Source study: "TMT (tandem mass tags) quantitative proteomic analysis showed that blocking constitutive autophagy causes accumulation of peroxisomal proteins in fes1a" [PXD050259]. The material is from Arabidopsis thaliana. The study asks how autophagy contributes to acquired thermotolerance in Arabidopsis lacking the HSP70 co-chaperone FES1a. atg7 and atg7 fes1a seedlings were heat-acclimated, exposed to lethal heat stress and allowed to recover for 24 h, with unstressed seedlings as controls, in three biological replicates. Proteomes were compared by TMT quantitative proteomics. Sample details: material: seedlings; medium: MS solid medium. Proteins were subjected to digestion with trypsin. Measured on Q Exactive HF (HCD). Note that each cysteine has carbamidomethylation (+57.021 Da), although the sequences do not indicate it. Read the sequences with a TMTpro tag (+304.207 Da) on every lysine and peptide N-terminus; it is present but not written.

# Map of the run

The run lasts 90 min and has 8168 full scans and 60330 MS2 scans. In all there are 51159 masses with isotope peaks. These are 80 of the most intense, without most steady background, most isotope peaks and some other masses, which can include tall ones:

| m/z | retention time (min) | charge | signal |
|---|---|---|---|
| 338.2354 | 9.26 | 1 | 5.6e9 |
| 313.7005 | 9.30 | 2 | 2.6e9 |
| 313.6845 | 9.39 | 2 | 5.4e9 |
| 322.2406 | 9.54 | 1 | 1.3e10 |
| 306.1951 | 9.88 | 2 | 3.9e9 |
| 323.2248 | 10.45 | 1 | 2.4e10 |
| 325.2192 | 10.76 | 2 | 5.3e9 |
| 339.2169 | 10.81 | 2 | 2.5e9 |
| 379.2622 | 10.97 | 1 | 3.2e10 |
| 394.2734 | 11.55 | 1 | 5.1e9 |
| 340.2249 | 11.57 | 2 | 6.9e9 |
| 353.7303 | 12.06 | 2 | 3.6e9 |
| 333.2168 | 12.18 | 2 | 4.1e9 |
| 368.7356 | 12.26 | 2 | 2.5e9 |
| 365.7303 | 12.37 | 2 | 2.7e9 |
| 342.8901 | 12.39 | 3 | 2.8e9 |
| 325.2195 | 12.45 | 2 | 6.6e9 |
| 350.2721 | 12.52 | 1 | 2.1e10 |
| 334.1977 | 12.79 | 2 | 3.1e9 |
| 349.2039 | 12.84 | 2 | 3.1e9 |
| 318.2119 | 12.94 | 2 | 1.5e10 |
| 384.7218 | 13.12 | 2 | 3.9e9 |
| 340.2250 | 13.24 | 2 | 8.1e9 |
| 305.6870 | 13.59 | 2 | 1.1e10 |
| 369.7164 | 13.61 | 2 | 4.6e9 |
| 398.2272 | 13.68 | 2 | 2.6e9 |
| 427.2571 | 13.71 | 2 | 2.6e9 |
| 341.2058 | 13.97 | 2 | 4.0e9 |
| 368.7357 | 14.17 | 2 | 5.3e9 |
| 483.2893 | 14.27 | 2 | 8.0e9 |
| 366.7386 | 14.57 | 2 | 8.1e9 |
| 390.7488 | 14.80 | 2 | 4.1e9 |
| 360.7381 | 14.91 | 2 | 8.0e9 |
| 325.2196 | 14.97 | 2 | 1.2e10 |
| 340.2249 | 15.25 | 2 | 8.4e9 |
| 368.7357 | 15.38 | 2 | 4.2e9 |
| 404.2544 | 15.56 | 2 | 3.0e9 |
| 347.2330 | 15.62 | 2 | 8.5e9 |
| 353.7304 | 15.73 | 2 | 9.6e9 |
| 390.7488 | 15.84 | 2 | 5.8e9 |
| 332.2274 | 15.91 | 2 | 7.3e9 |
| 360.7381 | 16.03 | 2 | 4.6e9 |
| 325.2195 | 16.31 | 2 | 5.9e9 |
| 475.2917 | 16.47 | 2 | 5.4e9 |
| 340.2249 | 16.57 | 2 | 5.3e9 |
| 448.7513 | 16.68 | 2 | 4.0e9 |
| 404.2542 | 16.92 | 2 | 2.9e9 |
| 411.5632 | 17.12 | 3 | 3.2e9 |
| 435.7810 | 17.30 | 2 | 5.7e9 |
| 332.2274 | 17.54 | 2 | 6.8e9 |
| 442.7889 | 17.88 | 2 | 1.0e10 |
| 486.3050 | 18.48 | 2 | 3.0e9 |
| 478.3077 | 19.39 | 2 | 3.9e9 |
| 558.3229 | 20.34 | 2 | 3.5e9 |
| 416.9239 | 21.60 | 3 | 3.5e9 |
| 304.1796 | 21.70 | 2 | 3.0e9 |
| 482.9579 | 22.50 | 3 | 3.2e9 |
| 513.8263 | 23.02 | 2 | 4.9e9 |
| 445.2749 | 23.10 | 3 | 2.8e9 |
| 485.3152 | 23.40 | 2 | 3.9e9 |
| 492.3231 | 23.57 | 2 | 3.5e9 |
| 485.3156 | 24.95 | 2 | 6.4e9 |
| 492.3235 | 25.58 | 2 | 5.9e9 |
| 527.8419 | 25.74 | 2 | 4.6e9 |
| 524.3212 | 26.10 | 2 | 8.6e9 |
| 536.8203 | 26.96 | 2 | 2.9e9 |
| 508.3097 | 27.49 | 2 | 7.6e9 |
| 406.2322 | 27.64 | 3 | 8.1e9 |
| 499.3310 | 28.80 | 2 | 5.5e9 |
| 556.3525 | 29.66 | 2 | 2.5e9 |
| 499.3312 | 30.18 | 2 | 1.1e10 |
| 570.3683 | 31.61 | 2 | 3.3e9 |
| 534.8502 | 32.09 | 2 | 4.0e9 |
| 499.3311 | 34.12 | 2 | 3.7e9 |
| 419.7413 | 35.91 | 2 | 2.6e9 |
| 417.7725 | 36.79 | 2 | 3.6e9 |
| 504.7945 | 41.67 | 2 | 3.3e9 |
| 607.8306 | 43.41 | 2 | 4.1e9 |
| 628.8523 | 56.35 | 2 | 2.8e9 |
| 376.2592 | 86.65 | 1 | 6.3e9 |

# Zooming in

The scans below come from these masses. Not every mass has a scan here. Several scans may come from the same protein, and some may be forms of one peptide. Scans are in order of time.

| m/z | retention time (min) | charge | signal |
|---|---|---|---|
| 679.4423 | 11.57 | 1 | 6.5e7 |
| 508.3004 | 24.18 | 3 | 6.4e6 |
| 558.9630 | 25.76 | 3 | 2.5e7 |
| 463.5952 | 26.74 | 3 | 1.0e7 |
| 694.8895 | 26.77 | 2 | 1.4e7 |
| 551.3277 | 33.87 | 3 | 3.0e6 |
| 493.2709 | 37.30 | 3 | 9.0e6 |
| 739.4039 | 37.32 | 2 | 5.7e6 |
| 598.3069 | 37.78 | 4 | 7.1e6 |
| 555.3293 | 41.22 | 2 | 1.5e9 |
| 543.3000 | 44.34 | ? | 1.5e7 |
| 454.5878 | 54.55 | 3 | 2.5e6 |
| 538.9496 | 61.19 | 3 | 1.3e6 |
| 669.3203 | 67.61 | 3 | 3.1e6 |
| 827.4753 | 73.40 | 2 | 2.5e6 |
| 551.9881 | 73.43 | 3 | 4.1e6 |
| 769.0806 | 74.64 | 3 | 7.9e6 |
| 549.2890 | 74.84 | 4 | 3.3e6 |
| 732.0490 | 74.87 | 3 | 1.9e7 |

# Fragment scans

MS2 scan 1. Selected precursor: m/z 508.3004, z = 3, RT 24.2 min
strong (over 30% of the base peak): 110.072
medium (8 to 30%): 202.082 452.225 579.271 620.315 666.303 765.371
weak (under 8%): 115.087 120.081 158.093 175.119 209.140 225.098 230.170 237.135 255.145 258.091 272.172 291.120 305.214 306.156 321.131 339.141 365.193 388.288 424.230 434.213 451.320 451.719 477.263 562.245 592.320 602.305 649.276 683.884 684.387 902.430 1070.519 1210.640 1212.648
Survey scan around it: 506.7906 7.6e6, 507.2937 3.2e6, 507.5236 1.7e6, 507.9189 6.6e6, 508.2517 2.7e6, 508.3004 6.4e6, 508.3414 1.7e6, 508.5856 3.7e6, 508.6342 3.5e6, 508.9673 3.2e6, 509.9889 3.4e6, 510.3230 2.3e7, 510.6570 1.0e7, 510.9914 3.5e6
Call: GDLDKNPR, high, 90%
From: Protein TRIGALACTOSYLDIACYLGLYCEROL 4, chloroplastic (TGD4, Q9M903)
Peak annotations:
158.093 y1-NH3+
175.119 y1+
255.145 y2-NH3+
272.172 y2+
305.214 cleaved tag
477.263 b2+

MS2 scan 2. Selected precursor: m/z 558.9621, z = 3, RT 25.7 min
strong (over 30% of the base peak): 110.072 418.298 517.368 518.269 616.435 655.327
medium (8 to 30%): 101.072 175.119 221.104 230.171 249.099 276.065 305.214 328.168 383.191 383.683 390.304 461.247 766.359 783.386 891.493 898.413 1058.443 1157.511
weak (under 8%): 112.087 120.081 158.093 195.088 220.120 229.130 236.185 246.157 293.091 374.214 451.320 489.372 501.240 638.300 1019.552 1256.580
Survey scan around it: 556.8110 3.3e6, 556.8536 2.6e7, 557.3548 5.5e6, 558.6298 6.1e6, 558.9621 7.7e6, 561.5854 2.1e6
Call: LVVCDQHGSQAR via the M+1 peak, high, 90%
Peak annotations:
101.072 imm Q
110.072 imm H
112.087 imm R-NH3
158.093 y1-NH3+
175.119 y1+
195.088 HG internal
229.130 y2-NH3+
246.157 y2+
276.065 CD internal
305.214 cleaved tag
328.168 y6++
374.214 y3+
383.191 y7-H2O++
383.683 y7-NH3++
390.304 a1+
418.298 b1+
461.247 y4+
489.372 a2+
501.240 y5-NH3+
517.368 b2+
518.269 y5+
616.435 b3+
638.300 y6-NH3+
655.327 y6+
766.359 y7-NH3+
783.386 y7+
891.493 b5+
898.413 y8+
1019.552 b6+
1058.443 y9+
1157.511 y10+
1256.580 y11+

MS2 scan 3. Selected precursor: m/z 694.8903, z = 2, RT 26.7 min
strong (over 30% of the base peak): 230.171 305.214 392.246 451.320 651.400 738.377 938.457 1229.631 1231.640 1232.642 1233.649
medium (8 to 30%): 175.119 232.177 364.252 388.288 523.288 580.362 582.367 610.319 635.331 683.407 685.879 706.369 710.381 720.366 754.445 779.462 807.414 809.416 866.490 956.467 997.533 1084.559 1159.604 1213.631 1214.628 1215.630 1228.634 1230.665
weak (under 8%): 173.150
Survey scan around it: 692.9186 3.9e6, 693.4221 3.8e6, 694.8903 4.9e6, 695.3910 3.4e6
Call: SMSQAEK, high, 95%
From: High mobility group B protein 1 (HMGB1, O49595)
Peak annotations:
305.214 cleaved tag
364.252 a1+
392.246 b1+
451.320 y1+
523.288 b2+
580.362 y2+
610.319 b3+
651.400 y3+
685.879 prec-H2O++
710.381 a4+
720.366 b4-H2O+
738.377 b4+
779.462 y4+
809.416 b5+
866.490 y5+
938.457 b6+
997.533 y6+

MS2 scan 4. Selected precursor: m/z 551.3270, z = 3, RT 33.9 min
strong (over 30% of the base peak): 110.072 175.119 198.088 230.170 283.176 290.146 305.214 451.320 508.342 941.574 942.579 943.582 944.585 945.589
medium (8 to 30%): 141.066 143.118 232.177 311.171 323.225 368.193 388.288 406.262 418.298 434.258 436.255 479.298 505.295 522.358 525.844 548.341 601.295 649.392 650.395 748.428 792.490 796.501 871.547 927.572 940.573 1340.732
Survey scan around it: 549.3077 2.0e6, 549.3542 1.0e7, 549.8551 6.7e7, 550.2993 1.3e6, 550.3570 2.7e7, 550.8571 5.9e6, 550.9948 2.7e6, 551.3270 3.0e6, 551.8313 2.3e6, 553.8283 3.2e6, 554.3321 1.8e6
Call: EALKPVDDR via the M+1 peak, very high, 99%
From: High mobility group B protein 1 (HMGB1, O49595)
Peak annotations:
175.119 y1+
290.146 y2+
305.214 cleaved tag
406.262 a1+
434.258 b1+
505.295 b2+
525.844 b4++
601.295 y5+

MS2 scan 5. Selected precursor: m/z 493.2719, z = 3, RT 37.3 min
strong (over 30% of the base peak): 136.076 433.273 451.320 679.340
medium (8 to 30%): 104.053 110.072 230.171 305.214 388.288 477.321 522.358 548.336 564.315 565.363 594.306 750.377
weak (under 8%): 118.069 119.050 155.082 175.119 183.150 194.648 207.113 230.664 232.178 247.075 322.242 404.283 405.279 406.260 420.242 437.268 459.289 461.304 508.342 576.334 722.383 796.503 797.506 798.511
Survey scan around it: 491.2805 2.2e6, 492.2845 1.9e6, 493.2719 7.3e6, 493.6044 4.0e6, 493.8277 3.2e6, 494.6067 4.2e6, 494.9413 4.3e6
Call: QMDAYNK, very high, 99%
From: High mobility group B protein 1 (HMGB1, O49595)
Peak annotations:
104.053 imm M
136.076 imm Y
247.075 MD internal
305.214 cleaved tag
405.279 a1+
433.273 b1+
451.320 y1+
548.336 y2-NH3+
564.315 b2+
565.363 y2+
679.340 b3+
722.383 a4+
750.377 b4+

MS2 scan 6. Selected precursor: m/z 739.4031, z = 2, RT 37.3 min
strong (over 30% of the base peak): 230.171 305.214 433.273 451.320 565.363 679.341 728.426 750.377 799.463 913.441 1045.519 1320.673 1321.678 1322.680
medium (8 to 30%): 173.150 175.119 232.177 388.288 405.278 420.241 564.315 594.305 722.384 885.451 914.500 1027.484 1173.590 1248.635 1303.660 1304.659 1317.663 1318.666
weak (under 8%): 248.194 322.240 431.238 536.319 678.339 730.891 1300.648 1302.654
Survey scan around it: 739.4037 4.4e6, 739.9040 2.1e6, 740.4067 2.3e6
Same neutral mass as scan 5, at another charge and at about the same time. The peaks in common include scan 5's b1+, b2+, b3+, b4+, y1+ and y2+.
Call: QMDAYNK, very high, 99%
From: High mobility group B protein 1 (HMGB1, O49595)
Peak annotations:
305.214 cleaved tag
405.278 a1+
433.273 b1+
451.320 y1+
536.319 a2+
564.315 b2+
565.363 y2+
679.341 b3+
722.384 a4+
728.426 y3+
730.891 prec-NH3++
750.377 b4+
799.463 y4+
885.451 a5+
913.441 b5+
1027.484 b6+

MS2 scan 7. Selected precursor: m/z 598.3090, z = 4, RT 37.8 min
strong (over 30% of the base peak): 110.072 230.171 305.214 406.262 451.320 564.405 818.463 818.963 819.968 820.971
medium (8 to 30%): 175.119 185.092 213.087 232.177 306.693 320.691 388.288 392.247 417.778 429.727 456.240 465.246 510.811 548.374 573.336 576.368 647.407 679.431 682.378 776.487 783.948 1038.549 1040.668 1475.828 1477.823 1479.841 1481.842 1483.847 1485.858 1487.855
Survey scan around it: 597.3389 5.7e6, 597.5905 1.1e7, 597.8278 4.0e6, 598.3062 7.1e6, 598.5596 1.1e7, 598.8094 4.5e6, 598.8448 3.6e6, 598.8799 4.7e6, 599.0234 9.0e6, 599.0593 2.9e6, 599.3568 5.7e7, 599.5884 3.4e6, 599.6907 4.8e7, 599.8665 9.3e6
Call: TPHMSAMHNDTSPDLK, very high, 99%
From: Hexokinase-1 (HXK1, Q42525)
Peak annotations:
110.072 imm H
305.214 cleaved tag
320.691 b3++
406.262 b1+
429.727 b5++
451.320 y1+
456.240 b6-H2O++
465.246 b6++
564.405 y2+
679.431 y3+
776.487 y4+

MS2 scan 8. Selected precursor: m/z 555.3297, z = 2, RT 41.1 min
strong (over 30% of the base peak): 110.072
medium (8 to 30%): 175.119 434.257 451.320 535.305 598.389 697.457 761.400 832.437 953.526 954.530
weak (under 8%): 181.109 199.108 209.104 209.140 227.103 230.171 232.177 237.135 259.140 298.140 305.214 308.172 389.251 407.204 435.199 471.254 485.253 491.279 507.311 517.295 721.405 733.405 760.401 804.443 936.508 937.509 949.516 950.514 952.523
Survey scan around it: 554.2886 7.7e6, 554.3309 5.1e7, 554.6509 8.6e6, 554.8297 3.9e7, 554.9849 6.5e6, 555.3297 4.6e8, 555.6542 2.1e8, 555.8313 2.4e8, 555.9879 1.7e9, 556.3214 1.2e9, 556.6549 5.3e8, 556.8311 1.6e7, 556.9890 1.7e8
Call: SLSEITR, moderate, 65%; alternatively SISEITR, very low, 20%
From: Glycolate oxidase 2 (GLO2, Q9LRS0)
Peak annotations, taking the likeliest candidate:
175.119 y1+
259.140 y2-NH3+
305.214 cleaved tag
389.251 y3+
721.405 b4+

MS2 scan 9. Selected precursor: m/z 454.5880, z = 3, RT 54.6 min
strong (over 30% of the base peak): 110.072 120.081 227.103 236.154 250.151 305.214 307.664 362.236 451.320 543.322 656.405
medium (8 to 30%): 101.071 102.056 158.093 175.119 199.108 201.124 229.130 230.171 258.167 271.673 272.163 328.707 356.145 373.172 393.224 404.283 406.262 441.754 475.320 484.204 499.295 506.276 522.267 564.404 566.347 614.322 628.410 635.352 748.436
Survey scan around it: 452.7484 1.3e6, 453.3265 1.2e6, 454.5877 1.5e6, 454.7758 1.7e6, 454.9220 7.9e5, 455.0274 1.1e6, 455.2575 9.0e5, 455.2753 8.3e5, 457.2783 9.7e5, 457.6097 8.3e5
Call: GHDLLEFAR, very high, 99%
From: Serine/threonine-protein kinase TOR (TOR, Q9FR53)
Peak annotations:
102.056 imm E
110.072 imm H
120.081 imm F
158.093 y1-NH3+
175.119 y1+
229.130 y2-NH3+
250.151 b2++
305.214 cleaved tag
307.664 b3++
362.236 b1+
393.224 y3+
499.295 b2+
522.267 y4+
614.322 b3+
635.352 y5+
748.436 y6+

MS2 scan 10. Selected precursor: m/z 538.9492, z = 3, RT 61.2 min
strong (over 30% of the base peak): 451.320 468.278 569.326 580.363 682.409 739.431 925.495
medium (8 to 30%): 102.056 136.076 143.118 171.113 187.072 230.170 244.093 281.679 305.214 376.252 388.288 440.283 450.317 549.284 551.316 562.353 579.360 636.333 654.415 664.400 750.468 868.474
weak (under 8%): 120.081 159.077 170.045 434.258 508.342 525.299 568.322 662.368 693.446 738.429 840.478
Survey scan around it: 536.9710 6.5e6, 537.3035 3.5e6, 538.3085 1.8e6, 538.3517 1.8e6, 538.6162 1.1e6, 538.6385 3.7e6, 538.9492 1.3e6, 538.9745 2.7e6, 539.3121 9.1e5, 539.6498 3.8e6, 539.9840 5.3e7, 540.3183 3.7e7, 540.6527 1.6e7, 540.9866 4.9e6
Call: EDEVEEEK, very low, 35%; alternatively none of these, moderate, 65%
Peak annotations:
102.056 imm E
281.679 y2-H2O++
305.214 cleaved tag
434.258 b1+
451.320 y1+
549.284 b2+
562.353 y2-H2O+
580.363 y2+

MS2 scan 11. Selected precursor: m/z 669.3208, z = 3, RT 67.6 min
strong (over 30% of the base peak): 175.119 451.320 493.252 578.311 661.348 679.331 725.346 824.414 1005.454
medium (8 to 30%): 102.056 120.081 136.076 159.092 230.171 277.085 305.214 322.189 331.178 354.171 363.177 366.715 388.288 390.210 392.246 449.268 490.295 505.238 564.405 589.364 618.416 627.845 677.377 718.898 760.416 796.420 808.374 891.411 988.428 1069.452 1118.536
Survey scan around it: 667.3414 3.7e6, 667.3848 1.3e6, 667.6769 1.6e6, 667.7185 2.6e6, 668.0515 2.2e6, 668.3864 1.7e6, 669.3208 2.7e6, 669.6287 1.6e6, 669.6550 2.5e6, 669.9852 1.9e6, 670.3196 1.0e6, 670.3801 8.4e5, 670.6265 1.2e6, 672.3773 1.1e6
Call: SGEM[+15.9949]VINM[+15.9949]EWGNFR, very high, 99%
From: Hexokinase-1 (HXK1, Q42525) (or a close relative)
Peak annotations:
102.056 imm E
120.081 imm F
159.092 imm W
175.119 y1+
277.085 EM[+15.9949] internal
305.214 cleaved tag
322.189 y2+
392.246 b1+
449.268 b2+
493.252 y4+
578.311 b3+
661.348 b4-CH4SO+
679.331 y5+
725.346 b4+
760.416 b5-CH4SO+
796.420 a5+
808.374 y6+
824.414 b5+
891.411 y7-CH4SO+
1005.454 y8-CH4SO+
1069.452 y8+
1118.536 y9-CH4SO+

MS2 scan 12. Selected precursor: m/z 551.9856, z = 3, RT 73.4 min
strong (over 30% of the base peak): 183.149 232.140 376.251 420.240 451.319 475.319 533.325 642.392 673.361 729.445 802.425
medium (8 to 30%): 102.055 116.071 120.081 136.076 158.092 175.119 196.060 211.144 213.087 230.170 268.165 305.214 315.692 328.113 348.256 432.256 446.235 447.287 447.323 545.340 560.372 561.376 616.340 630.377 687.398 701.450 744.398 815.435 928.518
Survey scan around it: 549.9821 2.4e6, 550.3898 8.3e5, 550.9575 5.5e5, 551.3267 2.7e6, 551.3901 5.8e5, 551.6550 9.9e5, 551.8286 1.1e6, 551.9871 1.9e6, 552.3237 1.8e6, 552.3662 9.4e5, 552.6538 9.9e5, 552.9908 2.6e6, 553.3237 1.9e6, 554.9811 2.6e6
Call: AVPDDPLPLGLSR, very high, 99%
From: Protein TRIGALACTOSYLDIACYLGLYCEROL 4, chloroplastic (TGD4, Q9M903)
Peak annotations:
158.092 y1-NH3+
175.119 y1+
268.165 PLG internal
305.214 cleaved tag
328.113 PDD internal
348.256 a1+
376.251 b1+
432.256 y4+
447.323 a2+
475.319 b2+
545.340 y5+
642.392 y6+
687.398 b4+
802.425 b5+

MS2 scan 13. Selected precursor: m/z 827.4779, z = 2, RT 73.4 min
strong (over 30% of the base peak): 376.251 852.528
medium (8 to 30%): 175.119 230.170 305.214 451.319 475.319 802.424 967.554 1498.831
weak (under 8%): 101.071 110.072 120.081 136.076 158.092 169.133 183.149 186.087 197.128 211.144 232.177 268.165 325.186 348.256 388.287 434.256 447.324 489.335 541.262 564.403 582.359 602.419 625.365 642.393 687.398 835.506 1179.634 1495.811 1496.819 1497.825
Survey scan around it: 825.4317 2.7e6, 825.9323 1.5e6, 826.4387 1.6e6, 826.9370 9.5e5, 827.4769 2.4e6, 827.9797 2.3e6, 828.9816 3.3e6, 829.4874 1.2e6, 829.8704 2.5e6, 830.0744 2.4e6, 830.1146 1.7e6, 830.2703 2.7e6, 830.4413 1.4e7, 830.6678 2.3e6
Same neutral mass as scan 12, at another charge and at about the same time. Recurring here: that scan's b1+, b2+, b4+, b5+, y1+ and y6+.
Call: AVPDDPLPLGLSR, very high, 99%
From: Protein TRIGALACTOSYLDIACYLGLYCEROL 4, chloroplastic (TGD4, Q9M903)
Peak annotations:
158.092 y1-NH3+
169.133 VP-CO internal
175.119 y1+
183.149 PL-CO internal
197.128 VP internal
211.144 PL internal
268.165 PLG internal
305.214 cleaved tag
348.256 a1+
376.251 b1+
447.324 a2+
475.319 b2+
625.365 y6-NH3+
642.393 y6+
687.398 b4+
802.424 b5+
835.506 y8-NH3+
852.528 y8+
967.554 y9+
1179.634 y11+

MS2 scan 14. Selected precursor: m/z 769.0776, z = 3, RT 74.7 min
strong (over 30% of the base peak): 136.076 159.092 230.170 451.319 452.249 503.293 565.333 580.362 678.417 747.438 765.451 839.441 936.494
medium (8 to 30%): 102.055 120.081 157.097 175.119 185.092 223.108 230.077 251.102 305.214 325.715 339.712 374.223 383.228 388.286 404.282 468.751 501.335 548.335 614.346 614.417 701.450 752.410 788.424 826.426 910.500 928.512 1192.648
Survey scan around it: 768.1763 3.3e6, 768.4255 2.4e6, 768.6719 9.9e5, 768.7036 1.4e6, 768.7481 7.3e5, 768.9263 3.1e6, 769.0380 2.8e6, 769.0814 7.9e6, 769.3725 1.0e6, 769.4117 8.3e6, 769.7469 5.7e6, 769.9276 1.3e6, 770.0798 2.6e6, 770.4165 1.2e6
Call: M[+15.9949]LISYVDNLPSGDEK, very high, 99%
From: Hexokinase-1 (HXK1, Q42525)
Peak annotations:
102.055 imm E
136.076 imm Y
157.097 PS-CO internal
185.092 PS internal
223.108 SY-CO internal
230.077 DN internal
251.102 SY internal
305.214 cleaved tag
451.319 y1+
452.249 b1+
468.751 y6++
501.335 b2-CH4SO+
565.333 b2+
580.362 y2+
614.417 b3-CH4SO+
678.417 b3+
701.450 b4-CH4SO+
747.438 b4-H2O+
752.410 y4+
765.451 b4+
839.441 y5+
910.500 b5-H2O+
928.512 b5+
936.494 y6+
1192.648 b8-CH4SO+

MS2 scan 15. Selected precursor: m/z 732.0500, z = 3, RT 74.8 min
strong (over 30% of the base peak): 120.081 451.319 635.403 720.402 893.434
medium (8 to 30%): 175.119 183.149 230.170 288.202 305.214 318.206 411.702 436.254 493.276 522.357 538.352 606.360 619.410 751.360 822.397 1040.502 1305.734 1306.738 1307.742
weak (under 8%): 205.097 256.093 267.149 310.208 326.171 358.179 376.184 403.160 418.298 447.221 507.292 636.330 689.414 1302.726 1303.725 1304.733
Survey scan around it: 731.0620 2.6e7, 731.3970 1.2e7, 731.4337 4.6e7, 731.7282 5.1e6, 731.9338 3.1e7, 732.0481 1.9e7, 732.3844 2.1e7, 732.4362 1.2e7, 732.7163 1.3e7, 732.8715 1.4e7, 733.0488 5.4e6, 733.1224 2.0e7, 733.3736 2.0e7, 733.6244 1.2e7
Call: MAEDAAFFGDTVPSK, very high, 99%
From: Hexokinase-1 (HXK1, Q42525)
Peak annotations:
120.081 imm F
205.097 FG internal
305.214 cleaved tag
318.206 y3++
436.254 b1+
451.319 y1+
507.292 b2+
538.352 y2+
635.403 y3+
636.330 b3+
751.360 b4+
822.397 b5+
893.434 b6+
1040.502 b7+

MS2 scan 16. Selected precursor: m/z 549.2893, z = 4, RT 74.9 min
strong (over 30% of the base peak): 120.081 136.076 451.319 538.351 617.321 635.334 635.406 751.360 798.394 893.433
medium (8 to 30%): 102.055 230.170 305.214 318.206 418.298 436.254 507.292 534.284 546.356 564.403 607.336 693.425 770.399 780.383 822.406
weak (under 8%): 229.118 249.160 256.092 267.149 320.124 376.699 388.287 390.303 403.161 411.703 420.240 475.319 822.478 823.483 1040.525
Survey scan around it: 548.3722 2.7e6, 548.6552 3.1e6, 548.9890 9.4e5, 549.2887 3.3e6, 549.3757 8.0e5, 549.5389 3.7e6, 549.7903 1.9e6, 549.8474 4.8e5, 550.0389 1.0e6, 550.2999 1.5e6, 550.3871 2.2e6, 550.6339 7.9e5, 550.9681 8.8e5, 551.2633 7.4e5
The same neutral mass as scan 15, at another charge and at about the same time. Shared peaks include scan 15's b2+, b4+, b5+, b6+, y1+, y2+, y3+ and y3++.
Call: MAEDAAFFGDTVPSK, very high, 99%
From: Hexokinase-1 (HXK1, Q42525)
Peak annotations:
102.055 imm E
120.081 imm F
305.214 cleaved tag
318.206 y3++
320.124 FGD internal
436.254 b1+
451.319 y1+
507.292 b2+
538.351 y2+
635.406 y3+
751.360 b4+
822.406 b5+
893.433 b6+

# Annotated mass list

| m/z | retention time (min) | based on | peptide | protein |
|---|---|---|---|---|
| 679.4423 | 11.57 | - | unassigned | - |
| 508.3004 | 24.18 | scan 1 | GDLDKNPR | TGD4 |
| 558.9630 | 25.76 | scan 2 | LVVCDQHGSQAR via the M+1 peak | - |
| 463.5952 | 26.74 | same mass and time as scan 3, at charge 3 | SMSQAEK | HMGB1 |
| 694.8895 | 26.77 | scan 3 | SMSQAEK | HMGB1 |
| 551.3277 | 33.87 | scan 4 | EALKPVDDR via the M+1 peak | HMGB1 |
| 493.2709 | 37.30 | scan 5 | QMDAYNK | HMGB1 |
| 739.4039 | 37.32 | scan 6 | QMDAYNK | HMGB1 |
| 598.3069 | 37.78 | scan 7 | TPHMSAMHNDTSPDLK | HXK1 |
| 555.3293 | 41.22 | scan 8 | SLSEITR (I or L uncertain) | GLO2 |
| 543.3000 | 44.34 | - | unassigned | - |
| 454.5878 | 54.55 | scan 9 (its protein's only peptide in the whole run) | GHDLLEFAR | TOR (rests on one peptide) |
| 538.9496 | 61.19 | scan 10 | EDEVEEEK (only a guess) | - |
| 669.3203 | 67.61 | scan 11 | SGEM[+15.9949]VINM[+15.9949]EWGNFR | HXK1 (or a close relative) |
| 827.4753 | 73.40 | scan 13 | AVPDDPLPLGLSR | TGD4 |
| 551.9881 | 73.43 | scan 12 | AVPDDPLPLGLSR | TGD4 |
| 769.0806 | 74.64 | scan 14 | M[+15.9949]LISYVDNLPSGDEK | HXK1 |
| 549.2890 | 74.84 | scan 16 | MAEDAAFFGDTVPSK | HXK1 |
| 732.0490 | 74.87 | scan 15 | MAEDAAFFGDTVPSK | HXK1 |

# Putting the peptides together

- Scans 1, 12 and 13: 2 peptides of Protein TRIGALACTOSYLDIACYLGLYCEROL 4, chloroplastic (TGD4, Q9M903). These scans cover residues 29-41 and 168-175 of its 479 residues.
- Scans 3, 4, 5 and 6: 3 peptides of High mobility group B protein 1 (HMGB1, O49595). These scans cover residues 15-23, 94-100 and 117-123 of its 178 residues.
- Scans 7, 11, 14, 15 and 16: 4 peptides of Hexokinase-1 (HXK1, Q42525). These scans cover residues 80-94, 276-289, 334-348 and 357-372 of its 496 residues. 1 of the peptides could also come from a close relative.